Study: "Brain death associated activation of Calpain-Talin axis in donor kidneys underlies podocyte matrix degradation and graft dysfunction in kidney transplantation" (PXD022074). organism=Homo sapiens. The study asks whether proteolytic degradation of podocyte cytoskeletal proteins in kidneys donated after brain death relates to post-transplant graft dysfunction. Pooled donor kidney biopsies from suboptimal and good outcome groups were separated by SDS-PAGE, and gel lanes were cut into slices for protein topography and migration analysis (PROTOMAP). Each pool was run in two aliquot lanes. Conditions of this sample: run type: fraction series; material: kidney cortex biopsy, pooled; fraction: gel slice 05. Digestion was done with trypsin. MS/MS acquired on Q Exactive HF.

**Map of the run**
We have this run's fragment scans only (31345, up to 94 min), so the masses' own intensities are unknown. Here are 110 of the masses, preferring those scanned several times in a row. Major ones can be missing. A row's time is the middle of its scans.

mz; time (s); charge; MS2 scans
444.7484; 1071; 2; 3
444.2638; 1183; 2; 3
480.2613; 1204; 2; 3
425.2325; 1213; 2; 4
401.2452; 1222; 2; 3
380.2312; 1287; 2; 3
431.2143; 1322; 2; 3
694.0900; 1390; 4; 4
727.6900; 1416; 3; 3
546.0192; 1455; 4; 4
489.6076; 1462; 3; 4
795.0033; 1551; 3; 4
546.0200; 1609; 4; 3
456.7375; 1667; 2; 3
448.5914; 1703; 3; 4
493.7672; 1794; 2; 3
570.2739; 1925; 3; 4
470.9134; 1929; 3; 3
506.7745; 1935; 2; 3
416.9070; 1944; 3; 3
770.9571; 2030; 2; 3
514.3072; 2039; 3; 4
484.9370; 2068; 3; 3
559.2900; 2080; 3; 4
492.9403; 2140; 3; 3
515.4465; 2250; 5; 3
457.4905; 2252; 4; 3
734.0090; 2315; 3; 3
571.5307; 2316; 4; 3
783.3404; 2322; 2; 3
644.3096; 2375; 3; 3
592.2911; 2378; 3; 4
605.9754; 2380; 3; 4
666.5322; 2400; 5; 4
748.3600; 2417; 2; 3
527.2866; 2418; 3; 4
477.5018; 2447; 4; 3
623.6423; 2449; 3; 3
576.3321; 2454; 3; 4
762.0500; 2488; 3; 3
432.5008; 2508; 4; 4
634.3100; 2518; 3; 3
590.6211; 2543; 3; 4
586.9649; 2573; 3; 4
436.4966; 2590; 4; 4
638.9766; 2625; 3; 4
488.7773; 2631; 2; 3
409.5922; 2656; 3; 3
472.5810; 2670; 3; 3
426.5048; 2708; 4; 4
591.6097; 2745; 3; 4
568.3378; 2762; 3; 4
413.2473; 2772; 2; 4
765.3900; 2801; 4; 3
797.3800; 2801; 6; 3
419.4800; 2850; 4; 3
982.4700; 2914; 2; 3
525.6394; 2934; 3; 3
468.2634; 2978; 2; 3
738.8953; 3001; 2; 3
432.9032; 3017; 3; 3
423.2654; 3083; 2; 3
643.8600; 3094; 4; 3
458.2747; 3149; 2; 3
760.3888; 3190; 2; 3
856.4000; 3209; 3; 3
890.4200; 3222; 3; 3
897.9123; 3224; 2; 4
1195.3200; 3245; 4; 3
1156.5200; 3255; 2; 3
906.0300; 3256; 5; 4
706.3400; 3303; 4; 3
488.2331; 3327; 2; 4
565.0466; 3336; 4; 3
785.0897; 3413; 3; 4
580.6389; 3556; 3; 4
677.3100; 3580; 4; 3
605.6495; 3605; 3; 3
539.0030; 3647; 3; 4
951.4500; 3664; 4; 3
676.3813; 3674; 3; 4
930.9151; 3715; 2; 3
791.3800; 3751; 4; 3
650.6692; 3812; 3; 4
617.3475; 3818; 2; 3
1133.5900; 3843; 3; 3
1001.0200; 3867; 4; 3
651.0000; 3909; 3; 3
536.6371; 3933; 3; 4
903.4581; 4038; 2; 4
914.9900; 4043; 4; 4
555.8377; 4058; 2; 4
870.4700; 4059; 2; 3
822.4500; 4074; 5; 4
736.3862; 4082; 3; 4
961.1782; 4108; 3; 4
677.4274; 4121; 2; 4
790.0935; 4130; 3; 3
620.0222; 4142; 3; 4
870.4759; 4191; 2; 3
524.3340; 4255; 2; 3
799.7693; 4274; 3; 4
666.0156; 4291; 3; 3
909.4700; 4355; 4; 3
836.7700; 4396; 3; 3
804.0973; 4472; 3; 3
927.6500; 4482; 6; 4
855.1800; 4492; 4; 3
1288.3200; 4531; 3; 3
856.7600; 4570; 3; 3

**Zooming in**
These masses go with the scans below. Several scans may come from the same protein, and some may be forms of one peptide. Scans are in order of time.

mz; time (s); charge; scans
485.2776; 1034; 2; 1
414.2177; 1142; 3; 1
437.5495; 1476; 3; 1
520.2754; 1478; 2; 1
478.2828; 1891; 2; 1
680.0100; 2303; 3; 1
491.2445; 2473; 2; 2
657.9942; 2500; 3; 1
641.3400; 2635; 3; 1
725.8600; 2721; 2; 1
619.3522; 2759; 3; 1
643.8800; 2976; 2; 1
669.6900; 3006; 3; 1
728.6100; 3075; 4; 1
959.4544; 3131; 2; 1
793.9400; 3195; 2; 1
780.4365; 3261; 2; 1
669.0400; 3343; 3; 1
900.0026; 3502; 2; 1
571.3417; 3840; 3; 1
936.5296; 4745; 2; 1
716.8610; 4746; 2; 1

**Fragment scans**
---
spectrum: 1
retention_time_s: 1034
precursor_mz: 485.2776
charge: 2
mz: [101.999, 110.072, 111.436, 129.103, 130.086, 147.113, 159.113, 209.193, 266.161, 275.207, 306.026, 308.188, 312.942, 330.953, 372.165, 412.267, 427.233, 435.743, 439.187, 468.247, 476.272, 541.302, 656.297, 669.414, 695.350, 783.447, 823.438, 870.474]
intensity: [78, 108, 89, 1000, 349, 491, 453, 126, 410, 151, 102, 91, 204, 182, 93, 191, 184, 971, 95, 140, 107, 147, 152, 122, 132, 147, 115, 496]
First choice: VSNKEHKK
Confidence in the match: high, 99%
Close rivals: none
From: Unconventional myosin-Vb (MYO5B, Q9ULV0)
Peak annotations: {"110.072": "H immonium", "129.103": "y1-H2O", "130.086": "y1-NH3", "147.113": "y1", "159.113": "a2", "266.161": "int. HK", "275.207": "y2", "412.267": "y3", "427.233": "y7-NH3++", "435.743": "y7++", "476.272": "prec-H2O++", "541.302": "y4", "669.414": "y5", "695.350": "b6", "783.447": "y6", "823.438": "b7", "870.474": "y7"}

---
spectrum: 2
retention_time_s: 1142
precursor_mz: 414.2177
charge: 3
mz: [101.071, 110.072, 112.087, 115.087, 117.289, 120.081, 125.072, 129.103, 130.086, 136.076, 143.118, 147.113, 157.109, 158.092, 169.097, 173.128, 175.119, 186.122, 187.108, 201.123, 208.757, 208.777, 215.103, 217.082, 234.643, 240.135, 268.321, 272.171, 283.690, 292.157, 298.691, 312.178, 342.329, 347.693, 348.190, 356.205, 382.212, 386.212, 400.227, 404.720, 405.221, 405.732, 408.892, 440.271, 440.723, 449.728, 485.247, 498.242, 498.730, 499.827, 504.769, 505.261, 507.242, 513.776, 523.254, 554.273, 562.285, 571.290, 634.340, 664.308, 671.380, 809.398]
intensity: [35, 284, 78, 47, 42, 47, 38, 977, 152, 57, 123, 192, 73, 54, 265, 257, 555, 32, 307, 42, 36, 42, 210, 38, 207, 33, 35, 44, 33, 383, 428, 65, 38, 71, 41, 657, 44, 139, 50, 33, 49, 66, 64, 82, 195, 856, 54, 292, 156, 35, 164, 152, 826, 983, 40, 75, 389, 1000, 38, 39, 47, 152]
First choice: VDSIDDRHRK
Confidence in the match: high, 99%
Close rivals: none
From: Spectrin beta chain, non-erythrocytic 1 (SPTBN1, Q01082)
Peak annotations: {"110.072": "H immonium", "112.087": "R-NH3 immonium", "129.103": "y1-H2O", "130.086": "y1-NH3", "147.113": "y1", "173.128": "int. SI-CO", "187.108": "a2", "201.123": "int. SI", "215.103": "b2", "298.691": "y4++", "347.693": "y5-NH3++", "356.205": "y5++", "440.271": "y3", "504.769": "y8-H2O++", "505.261": "y8-NH3++", "513.776": "y8++", "562.285": "y9-H2O++", "571.290": "y9++", "809.398": "y6-NH3"}

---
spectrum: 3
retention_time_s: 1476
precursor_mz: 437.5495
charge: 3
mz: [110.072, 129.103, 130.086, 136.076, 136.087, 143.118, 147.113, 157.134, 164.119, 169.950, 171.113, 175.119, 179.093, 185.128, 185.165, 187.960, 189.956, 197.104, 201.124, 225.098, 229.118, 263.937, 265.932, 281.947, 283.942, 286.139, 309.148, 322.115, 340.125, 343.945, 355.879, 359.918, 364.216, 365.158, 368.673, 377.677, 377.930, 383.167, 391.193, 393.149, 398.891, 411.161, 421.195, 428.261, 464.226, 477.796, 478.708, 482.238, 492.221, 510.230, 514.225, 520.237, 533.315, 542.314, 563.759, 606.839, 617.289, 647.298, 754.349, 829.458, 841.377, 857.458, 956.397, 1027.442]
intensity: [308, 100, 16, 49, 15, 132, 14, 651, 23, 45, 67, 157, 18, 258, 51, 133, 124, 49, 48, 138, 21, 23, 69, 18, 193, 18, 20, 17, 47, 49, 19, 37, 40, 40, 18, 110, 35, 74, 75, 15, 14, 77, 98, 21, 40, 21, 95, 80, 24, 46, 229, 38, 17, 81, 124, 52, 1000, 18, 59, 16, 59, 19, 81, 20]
First choice: ALVADSHPESER
Confidence in the match: high, 99%
Close rivals: none
From: Spectrin beta chain, non-erythrocytic 1 (SPTBN1, Q01082)
Peak annotations: {"110.072": "H immonium", "143.118": "int. VA-CO", "157.134": "a2", "171.113": "int. VA", "175.119": "y1", "185.128": "b2", "197.104": "int. SH-CO", "225.098": "int. SH", "286.139": "int. VAD", "309.148": "y5++", "322.115": "int. DSH-H2O", "340.125": "int. DSH", "368.673": "y6-H2O++", "377.677": "y6++", "391.193": "y3", "411.161": "int. ADSH", "421.195": "y7++", "478.708": "y8++", "514.225": "y9++", "520.237": "y4", "563.759": "y10++", "617.289": "y5", "754.349": "y6", "841.377": "y7", "956.397": "y8", "1027.442": "y9"}

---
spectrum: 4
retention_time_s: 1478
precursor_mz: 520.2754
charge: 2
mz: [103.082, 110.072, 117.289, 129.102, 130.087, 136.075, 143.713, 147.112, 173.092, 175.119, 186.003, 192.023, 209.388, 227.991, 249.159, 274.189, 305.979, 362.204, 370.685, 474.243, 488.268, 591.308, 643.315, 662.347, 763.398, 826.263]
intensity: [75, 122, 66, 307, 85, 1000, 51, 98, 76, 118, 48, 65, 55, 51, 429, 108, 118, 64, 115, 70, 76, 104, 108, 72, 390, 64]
First choice: YLTATQNTK
Confidence in the match: high, 99%
Close rivals: none
From: Ral GTPase-activating protein subunit alpha-2 (RALGAPA2, Q2PPJ7)
Peak annotations: {"129.102": "y1-H2O", "130.087": "y1-NH3", "136.075": "Y immonium", "147.112": "y1", "173.092": "int. TA", "249.159": "a2", "362.204": "y3", "591.308": "y5", "662.347": "y6", "763.398": "y7"}

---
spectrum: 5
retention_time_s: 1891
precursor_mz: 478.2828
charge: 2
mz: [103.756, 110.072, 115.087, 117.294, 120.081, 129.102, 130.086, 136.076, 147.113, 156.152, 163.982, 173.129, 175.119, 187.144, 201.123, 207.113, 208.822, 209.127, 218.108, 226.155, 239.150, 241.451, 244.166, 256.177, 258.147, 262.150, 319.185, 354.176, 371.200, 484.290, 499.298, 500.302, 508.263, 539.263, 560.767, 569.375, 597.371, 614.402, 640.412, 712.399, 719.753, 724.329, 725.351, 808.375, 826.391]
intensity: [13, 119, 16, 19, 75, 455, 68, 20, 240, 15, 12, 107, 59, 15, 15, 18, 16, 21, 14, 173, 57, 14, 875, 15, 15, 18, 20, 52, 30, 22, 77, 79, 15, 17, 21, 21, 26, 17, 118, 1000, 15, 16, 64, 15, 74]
First choice: VRDLLDPK
Confidence in the match: high, 99%
Close rivals: none
From: Kinesin-like protein KIF13B (KIF13B, Q9NQT8) (or a close relative)
Peak annotations: {"129.102": "y1-H2O", "130.086": "y1-NH3", "147.113": "y1", "226.155": "y2-H2O", "239.150": "b2-NH3", "244.166": "y2", "256.177": "b2", "354.176": "b3-NH3", "371.200": "b3", "484.290": "b4", "569.375": "a5", "597.371": "b5", "712.399": "b6"}

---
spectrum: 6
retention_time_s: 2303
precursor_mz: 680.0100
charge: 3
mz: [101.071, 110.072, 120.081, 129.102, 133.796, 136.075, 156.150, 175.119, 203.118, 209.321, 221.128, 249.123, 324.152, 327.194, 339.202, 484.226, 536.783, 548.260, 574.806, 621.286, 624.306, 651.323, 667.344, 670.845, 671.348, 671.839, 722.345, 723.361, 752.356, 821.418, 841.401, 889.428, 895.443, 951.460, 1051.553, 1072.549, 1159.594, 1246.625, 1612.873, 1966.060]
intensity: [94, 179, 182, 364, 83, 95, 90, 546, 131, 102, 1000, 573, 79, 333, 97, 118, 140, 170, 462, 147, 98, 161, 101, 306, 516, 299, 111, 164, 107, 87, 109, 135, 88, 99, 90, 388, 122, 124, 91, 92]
First choice: TFVNGSSVSSPIQLHHGDR
Confidence in the match: fairly high, 90%
Close rivals: none
From: Kinesin-like protein KIF13B (KIF13B, Q9NQT8)
Peak annotations: {"101.071": "Q immonium", "110.072": "H immonium", "120.081": "F immonium", "175.119": "y1", "221.128": "a2", "249.123": "b2", "339.202": "int. PIQ", "484.226": "y4", "536.783": "y9++", "621.286": "y5", "895.443": "y17++", "1072.549": "y9", "1159.594": "y10", "1246.625": "y11"}

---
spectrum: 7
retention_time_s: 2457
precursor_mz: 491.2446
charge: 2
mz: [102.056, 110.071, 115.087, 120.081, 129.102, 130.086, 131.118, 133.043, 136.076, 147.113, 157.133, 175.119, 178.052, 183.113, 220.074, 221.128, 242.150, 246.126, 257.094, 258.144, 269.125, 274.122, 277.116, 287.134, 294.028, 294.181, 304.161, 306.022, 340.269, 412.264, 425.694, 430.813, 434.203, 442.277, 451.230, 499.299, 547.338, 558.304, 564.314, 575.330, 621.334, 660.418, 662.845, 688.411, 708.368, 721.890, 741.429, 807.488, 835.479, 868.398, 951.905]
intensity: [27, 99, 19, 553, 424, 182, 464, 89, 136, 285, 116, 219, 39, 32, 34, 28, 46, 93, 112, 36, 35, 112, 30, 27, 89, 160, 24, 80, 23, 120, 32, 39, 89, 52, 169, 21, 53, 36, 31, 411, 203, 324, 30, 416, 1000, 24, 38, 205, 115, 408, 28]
First choice: LC[+57.0215]SGLFER
Confidence in the match: high, 99%
Close rivals: none
From: Kinesin-like protein KIF13B (KIF13B, Q9NQT8)
Peak annotations: {"102.056": "E immonium", "120.081": "F immonium", "133.043": "C(cam) immonium", "175.119": "y1", "246.126": "a2", "258.144": "int. SGL", "274.122": "b2", "287.134": "y2-NH3", "304.161": "y2", "425.694": "y7-H2O++", "434.203": "y3-NH3", "451.230": "y3", "564.314": "y4", "621.334": "y5", "708.368": "y6", "868.398": "y7"}

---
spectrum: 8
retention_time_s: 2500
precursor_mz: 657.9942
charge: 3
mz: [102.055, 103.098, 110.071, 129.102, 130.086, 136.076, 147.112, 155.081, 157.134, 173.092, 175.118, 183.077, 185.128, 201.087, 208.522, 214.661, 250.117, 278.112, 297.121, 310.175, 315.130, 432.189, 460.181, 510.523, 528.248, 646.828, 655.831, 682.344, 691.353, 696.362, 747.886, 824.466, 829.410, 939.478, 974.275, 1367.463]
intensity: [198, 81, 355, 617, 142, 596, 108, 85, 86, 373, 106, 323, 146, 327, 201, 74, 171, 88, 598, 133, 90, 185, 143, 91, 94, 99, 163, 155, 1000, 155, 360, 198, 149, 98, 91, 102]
First choice: EANYIAEELDKRTEYK
Confidence in the match: high, 99%
Close rivals: none
From: Kinesin-like protein KIF13B (KIF13B, Q9NQT8)
Peak annotations: {"102.055": "a1", "129.102": "y1-H2O", "130.086": "y1-NH3", "136.076": "Y immonium", "147.112": "y1", "157.134": "int. IA-CO", "173.092": "a2", "183.077": "b2-H2O", "185.128": "int. IA", "201.087": "b2", "250.117": "int. NY-CO", "278.112": "int. NY", "297.121": "b3-H2O", "310.175": "y2", "315.130": "b3", "460.181": "b4-H2O", "646.828": "y10-H2O++", "655.831": "y10++", "682.344": "y11-H2O++", "691.353": "y11++", "696.362": "y5", "747.886": "y12++", "824.466": "y6", "829.410": "y13++", "939.478": "y7"}

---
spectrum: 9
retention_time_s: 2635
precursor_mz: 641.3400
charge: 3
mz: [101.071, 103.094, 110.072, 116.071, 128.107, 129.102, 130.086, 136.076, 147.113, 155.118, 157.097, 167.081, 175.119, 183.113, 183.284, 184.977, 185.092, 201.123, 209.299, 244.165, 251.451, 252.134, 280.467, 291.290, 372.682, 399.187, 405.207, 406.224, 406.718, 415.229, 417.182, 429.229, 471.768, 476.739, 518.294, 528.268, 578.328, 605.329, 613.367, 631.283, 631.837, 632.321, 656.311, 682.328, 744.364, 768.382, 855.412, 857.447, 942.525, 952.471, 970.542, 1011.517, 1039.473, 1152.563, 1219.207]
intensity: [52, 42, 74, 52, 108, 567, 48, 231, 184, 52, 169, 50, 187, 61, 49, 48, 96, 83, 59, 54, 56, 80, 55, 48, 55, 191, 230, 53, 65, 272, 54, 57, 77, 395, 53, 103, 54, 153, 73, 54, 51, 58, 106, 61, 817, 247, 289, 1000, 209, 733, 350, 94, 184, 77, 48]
First choice: LSGSRQDLIPSYSLGSNK
Confidence in the match: high, 99%
Close rivals: none
From: Kinesin-like protein KIF13B (KIF13B, Q9NQT8)
Peak annotations: {"101.071": "Q immonium", "129.102": "y1-H2O", "130.086": "y1-NH3", "136.076": "Y immonium", "147.113": "y1", "157.097": "int. PS-CO", "167.081": "int. PS-H2O", "183.113": "b2-H2O", "185.092": "int. PS", "201.123": "b2", "372.682": "b7++", "405.207": "y4", "429.229": "b8++", "476.739": "y9++", "518.294": "y5", "605.329": "y6", "744.364": "b7", "768.382": "y7", "855.412": "y8", "857.447": "b8", "952.471": "y9", "970.542": "b9"}

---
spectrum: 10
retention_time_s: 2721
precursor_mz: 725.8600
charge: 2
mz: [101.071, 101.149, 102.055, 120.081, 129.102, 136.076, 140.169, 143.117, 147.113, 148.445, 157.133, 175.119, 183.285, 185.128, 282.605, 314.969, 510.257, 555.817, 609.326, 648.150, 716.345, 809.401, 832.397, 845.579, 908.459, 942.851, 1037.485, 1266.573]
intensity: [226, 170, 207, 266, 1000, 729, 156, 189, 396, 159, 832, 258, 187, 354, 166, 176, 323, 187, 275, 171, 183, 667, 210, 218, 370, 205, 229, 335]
First choice: IAGGDEVAEVSFEK
Confidence in the match: fairly high, 90%
Close rivals: none
From: Kinesin-like protein KIF13B (KIF13B, Q9NQT8)
Peak annotations: {"102.055": "E immonium", "120.081": "F immonium", "129.102": "y1-H2O", "147.113": "y1", "157.133": "a2", "185.128": "b2", "510.257": "y4", "609.326": "y5", "809.401": "y7", "908.459": "y8", "1266.573": "y12"}

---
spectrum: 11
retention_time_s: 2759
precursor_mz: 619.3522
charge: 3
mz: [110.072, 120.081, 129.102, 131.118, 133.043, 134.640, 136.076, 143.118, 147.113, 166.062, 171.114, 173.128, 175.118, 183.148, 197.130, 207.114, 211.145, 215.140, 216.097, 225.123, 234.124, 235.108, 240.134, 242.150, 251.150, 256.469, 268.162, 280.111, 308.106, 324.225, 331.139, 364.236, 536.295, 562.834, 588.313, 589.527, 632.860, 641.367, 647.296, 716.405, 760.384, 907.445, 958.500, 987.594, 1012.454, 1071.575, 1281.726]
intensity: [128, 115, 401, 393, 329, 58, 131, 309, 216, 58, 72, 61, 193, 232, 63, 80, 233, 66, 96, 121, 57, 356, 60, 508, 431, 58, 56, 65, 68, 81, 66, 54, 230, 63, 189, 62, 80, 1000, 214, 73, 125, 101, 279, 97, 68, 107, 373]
First choice: LQYAVPIINQKGEVAGR
Confidence in the match: fairly high, 90%
Close rivals: none
From: Kinesin-like protein KIF13B (KIF13B, Q9NQT8)
Peak annotations: {"136.076": "Y immonium", "175.118": "y1", "225.123": "b2-NH3", "242.150": "b2", "324.225": "int. PII", "536.295": "y10++", "588.313": "y6", "632.860": "y12-NH3++", "641.367": "y12++", "716.405": "y7", "958.500": "y9", "1071.575": "y10", "1281.726": "y12"}

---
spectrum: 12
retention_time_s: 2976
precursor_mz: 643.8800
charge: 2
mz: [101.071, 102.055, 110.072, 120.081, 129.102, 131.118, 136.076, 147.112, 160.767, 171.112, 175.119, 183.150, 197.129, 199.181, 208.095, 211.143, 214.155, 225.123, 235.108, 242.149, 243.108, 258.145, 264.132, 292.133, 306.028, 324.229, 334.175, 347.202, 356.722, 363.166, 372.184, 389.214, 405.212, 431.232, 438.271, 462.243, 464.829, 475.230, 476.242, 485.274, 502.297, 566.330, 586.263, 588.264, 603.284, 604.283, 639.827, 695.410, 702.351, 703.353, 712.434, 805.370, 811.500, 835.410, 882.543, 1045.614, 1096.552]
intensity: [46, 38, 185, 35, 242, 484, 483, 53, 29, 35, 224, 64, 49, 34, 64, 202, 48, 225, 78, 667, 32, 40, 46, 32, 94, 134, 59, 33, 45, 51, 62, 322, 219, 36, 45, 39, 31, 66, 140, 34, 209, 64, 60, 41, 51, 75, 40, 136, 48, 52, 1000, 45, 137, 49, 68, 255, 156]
Relative to scan 11, this peptide measures about 569.29 Da lighter. The peaks in common include that scan's b2. Shifted by that mass, divided by the ion's charge: scan 11's y7 to 147.112 (y1 here), y9 to 389.214 (y3 here), y10 to 502.297 (y4 here), y12 to 712.434 (y6 here), y12++ to 356.722 (y6++ here).
First choice: LQYAVPIINQK
Confidence in the match: high, 99%
Close rivals: none
From: Kinesin-like protein KIF13B (KIF13B, Q9NQT8)
Peak annotations: {"101.071": "Q immonium", "129.102": "y1-H2O", "136.076": "Y immonium", "147.112": "y1", "171.112": "int. AV", "183.150": "int. PI-CO", "197.129": "int. VP", "211.143": "int. PI", "214.155": "a2", "225.123": "b2-NH3", "235.108": "int. YA", "242.149": "b2", "243.108": "int. NQ", "258.145": "y2-NH3", "324.229": "int. PII", "334.175": "int. YAV", "356.722": "y6++", "363.166": "int. QYA", "372.184": "y3-NH3", "389.214": "y3", "405.212": "b3", "438.271": "int. PIIN", "485.274": "y4-NH3", "502.297": "y4", "566.330": "int. PIINQ", "695.410": "y6-NH3", "712.434": "y6", "811.500": "y7", "882.543": "y8"}

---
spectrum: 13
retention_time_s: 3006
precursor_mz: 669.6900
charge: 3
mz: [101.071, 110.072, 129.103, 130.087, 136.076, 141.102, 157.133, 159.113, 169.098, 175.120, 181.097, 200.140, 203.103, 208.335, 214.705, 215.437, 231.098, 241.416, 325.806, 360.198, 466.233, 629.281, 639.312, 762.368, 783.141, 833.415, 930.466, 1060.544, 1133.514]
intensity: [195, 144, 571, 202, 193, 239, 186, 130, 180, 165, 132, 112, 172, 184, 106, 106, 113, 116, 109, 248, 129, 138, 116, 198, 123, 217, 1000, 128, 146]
First choice: TEYKVTLQIPASSLDANR as its M+1 isotope
Confidence in the match: fairly high, 85%
Close rivals: none
From: Kinesin-like protein KIF13B (KIF13B, Q9NQT8)
Peak annotations: {"101.071": "Q immonium", "136.076": "Y immonium", "175.120": "y1", "203.103": "a2", "231.098": "b2", "360.198": "y3", "762.368": "y7", "833.415": "y8", "930.466": "y9"}

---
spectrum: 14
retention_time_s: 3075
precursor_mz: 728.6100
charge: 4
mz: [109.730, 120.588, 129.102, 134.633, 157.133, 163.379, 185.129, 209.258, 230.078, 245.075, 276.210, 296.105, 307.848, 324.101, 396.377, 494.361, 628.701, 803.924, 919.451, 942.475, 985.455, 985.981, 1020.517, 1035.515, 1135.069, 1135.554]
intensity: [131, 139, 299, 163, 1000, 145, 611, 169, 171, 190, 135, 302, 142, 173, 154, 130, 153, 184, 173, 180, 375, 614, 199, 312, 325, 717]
First choice: IAGGDEVAEVSFEKETQEN[+0.9840]KLVC[+57.0215]MVK
Confidence in the match: low, 45%
Close rivals: IAGGDEVAEVSFEKETQ[+0.9840]ENKLVC[+57.0215]MVK (very low, 10%)
From: Kinesin-like protein KIF13B (KIF13B, Q9NQT8), if the peptide is right
Peak annotations for the first candidate: {"129.102": "y1-H2O", "157.133": "a2", "185.129": "b2", "230.078": "int. GGD", "245.075": "int. DE", "985.981": "y16++", "1035.515": "y17++", "1135.554": "y19++"}

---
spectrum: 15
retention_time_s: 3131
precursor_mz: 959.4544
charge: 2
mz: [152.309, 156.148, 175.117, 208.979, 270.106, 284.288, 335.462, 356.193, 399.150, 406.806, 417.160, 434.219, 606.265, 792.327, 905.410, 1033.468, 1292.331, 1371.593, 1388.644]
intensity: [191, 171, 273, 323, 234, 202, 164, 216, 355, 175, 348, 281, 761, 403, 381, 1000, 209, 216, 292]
First choice: DATEIQNIQIADGDVC[+57.0215]R
Confidence in the match: high, 99%
Close rivals: none
From: Vacuolar protein sorting-associated protein 26C (VPS26C, O14972)
Peak annotations: {"175.117": "y1", "270.106": "b3-H2O", "356.193": "int. IQN", "399.150": "b4-H2O", "417.160": "b4", "434.219": "y3", "606.265": "y5", "792.327": "y7", "905.410": "y8", "1033.468": "y9", "1388.644": "y12"}

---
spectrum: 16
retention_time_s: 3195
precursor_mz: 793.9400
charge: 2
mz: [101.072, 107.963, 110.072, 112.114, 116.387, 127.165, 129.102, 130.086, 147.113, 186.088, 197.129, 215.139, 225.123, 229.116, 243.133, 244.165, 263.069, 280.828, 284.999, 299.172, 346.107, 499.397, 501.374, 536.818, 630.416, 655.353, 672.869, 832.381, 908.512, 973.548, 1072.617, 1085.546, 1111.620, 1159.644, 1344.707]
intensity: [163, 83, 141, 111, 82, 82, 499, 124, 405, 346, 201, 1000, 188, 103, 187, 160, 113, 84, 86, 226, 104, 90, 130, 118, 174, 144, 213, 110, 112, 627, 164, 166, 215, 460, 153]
First choice: EIGQSVDEVEKLIK
Confidence in the match: fairly high, 90%
Close rivals: none
From: Spectrin beta chain, non-erythrocytic 1 (SPTBN1, Q01082)
Peak annotations: {"101.072": "Q immonium", "129.102": "y1-H2O", "130.086": "y1-NH3", "147.113": "y1", "186.088": "int. GQ", "215.139": "a2", "225.123": "b2-H2O", "229.116": "int. EV", "243.133": "b2", "299.172": "int. IGQ", "501.374": "y4", "536.818": "y9++", "630.416": "y5", "672.869": "y12++", "973.548": "y8", "1072.617": "y9", "1159.644": "y10"}

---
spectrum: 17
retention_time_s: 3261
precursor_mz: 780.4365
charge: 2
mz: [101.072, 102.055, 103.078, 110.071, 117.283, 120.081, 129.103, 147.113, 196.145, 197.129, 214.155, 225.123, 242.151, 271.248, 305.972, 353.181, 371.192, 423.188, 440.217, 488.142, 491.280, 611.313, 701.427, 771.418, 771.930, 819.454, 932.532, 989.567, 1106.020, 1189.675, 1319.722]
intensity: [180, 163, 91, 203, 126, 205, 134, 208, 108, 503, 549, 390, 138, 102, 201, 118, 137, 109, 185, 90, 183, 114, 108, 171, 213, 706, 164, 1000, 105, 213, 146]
First choice: QLESLGISLQSSGIK
Confidence in the match: high, 99%
Close rivals: none
From: Kinesin-like protein KIF13B (KIF13B, Q9NQT8)
Peak annotations: {"101.072": "a1", "102.055": "E immonium", "129.103": "y1-H2O", "147.113": "y1", "214.155": "a2", "225.123": "b2-NH3", "242.151": "b2", "353.181": "b3-H2O", "371.192": "b3", "440.217": "b4-H2O", "491.280": "y5", "819.454": "y8", "932.532": "y9", "989.567": "y10", "1189.675": "y12"}

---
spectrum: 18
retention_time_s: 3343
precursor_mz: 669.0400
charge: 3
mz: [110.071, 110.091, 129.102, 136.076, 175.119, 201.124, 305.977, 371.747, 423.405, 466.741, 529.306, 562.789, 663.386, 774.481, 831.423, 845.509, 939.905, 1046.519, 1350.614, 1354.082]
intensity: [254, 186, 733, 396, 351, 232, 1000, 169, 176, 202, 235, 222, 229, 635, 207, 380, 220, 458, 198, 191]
First choice: RSATLSGSATNLASLTAALAK as its M+1 isotope
Confidence in the match: fairly high, 90%
Close rivals: none
From: Kinesin-like protein KIF13B (KIF13B, Q9NQT8)
Peak annotations: {"129.102": "y1-H2O", "201.124": "y2-NH3", "466.741": "b10++", "529.306": "b5", "774.481": "y8", "831.423": "b9", "845.509": "y9", "1046.519": "b11"}

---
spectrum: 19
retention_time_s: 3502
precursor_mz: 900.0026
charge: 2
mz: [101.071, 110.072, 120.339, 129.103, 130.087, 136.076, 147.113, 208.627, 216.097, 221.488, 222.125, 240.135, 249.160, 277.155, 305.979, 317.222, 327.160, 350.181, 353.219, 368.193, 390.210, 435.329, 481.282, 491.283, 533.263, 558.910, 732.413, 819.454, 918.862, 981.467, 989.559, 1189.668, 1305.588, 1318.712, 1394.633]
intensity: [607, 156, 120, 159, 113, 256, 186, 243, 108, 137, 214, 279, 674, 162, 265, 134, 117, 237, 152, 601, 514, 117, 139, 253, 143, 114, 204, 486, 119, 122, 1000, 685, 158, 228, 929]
Relative to scan 17, the neutral mass is about 239.13 Da heavier. Shared peaks include that scan's y1, y5, y8, y10 and y12. Moved by the same mass: that scan's b2 to 481.282 (b4 here).
First choice: [-17.0265]-QKQLESLGISLQSSGIK
Confidence in the match: high, 99%
Close rivals: none
From: Kinesin-like protein KIF13B (KIF13B, Q9NQT8)
Peak annotations: {"101.071": "Q immonium", "129.103": "y1-H2O", "130.087": "y1-NH3", "147.113": "y1", "216.097": "int. QS", "222.125": "b2-H2O", "240.135": "b2", "317.222": "y3", "350.181": "b3-H2O", "368.193": "b3", "481.282": "b4", "491.283": "y5", "732.413": "y7", "819.454": "y8", "989.559": "y10", "1189.668": "y12", "1318.712": "y13"}

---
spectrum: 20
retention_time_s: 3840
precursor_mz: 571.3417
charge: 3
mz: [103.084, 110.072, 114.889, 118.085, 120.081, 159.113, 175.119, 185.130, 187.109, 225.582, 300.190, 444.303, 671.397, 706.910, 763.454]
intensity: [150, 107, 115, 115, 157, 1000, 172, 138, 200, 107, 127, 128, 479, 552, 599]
First choice: SVLAVENLLTLDRLR
Confidence in the match: fairly high, 90%
Close rivals: none
From: Kinesin-like protein KIF13B (KIF13B, Q9NQT8)
Peak annotations: {"159.113": "a2", "175.119": "y1", "187.109": "b2", "300.190": "b3", "444.303": "y3", "671.397": "y11++", "706.910": "y12++", "763.454": "y13++"}

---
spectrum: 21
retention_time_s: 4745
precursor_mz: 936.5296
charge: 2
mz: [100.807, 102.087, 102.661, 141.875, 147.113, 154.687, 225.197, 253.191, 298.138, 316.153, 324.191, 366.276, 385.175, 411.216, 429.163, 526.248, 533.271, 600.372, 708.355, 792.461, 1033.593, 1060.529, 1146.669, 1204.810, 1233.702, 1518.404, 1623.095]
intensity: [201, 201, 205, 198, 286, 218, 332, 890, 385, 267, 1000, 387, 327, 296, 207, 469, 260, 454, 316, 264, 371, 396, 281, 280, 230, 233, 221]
First choice: [-17.0265]-QVLSDLSIQIYQQLIK
Confidence in the match: high, 99%
Close rivals: none
From: Unconventional myosin-Vb (MYO5B, Q9ULV0)
Peak annotations: {"147.113": "y1", "324.191": "b3", "411.216": "b4", "526.248": "b5", "533.271": "int. QIYQ", "708.355": "b7-H2O", "792.461": "y6", "1033.593": "y8", "1146.669": "y9", "1233.702": "y10"}

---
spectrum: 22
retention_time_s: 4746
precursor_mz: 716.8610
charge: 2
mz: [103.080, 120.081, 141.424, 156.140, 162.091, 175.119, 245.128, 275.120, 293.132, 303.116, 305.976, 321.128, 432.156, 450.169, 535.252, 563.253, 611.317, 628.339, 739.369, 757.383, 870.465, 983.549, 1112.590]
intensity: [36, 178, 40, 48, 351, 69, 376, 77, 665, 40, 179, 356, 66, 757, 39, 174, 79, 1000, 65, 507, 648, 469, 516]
First choice: [+42.0106]-FMELLEPLNER
Confidence in the match: fairly high, 85%
Close rivals: none
From: Spectrin beta chain, non-erythrocytic 1 (SPTBN1, Q01082)
Peak annotations: {"120.081": "F immonium", "162.091": "a1", "175.119": "y1", "293.132": "a2", "303.116": "b2-H2O", "321.128": "b2", "432.156": "b3-H2O", "450.169": "b3", "563.253": "b4", "611.317": "y5-NH3", "628.339": "y5", "739.369": "y6-H2O", "757.383": "y6", "870.465": "y7", "983.549": "y8", "1112.590": "y9"}

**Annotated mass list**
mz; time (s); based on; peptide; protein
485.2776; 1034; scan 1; VSNKEHKK; MYO5B
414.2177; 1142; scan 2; VDSIDDRHRK; SPTBN1
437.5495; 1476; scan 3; ALVADSHPESER; SPTBN1
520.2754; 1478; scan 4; YLTATQNTK; RALGAPA2
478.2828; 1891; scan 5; VRDLLDPK; KIF13B (or a close relative)
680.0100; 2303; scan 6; TFVNGSSVSSPIQLHHGDR; KIF13B
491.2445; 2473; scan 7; LC[+57.0215]SGLFER; KIF13B
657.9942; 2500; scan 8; EANYIAEELDKRTEYK; KIF13B
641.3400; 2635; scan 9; LSGSRQDLIPSYSLGSNK; KIF13B
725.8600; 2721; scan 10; IAGGDEVAEVSFEK; KIF13B
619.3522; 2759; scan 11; LQYAVPIINQKGEVAGR; KIF13B
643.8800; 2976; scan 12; LQYAVPIINQK; KIF13B
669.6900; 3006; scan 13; TEYKVTLQIPASSLDANR as its M+1 isotope; KIF13B
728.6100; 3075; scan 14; IAGGDEVAEVSFEKETQEN[+0.9840]KLVC[+57.0215]MVK (only a guess); KIF13B, if the peptide is right
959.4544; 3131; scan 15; DATEIQNIQIADGDVC[+57.0215]R; VPS26C
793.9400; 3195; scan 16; EIGQSVDEVEKLIK; SPTBN1
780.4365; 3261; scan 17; QLESLGISLQSSGIK; KIF13B
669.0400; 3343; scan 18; RSATLSGSATNLASLTAALAK as its M+1 isotope; KIF13B
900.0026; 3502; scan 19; [-17.0265]-QKQLESLGISLQSSGIK; KIF13B
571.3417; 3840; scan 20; SVLAVENLLTLDRLR; KIF13B
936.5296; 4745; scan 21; [-17.0265]-QVLSDLSIQIYQQLIK; MYO5B
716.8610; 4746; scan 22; [+42.0106]-FMELLEPLNER; SPTBN1

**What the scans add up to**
- Scans 1 and 21: 2 peptides of Unconventional myosin-Vb (MYO5B, Q9ULV0). These scans cover residues 623-630 and 1592-1607 of its 1848 residues.
- Scans 2, 3, 16 and 22: 4 peptides of Spectrin beta chain, non-erythrocytic 1 (SPTBN1, Q01082). These scans cover residues 1250-1259, 1467-1477, 1657-1668 and 2044-2057 of its 2364 residues.
- Scans 5, 6, 7, 8, 9, 10, 11, 12, 13, 17, 18, 19 and 20: 13 peptides of Kinesin-like protein KIF13B (KIF13B, Q9NQT8). These scans cover residues 126-133, 158-165, 426-442, 513-531, 699-728, 816-832, 848-861, 1346-1360, 1388-1405 and 1790-1810 of its 1826 residues. 1 of the peptides could also come from a close relative. Scan 14 may belong here too.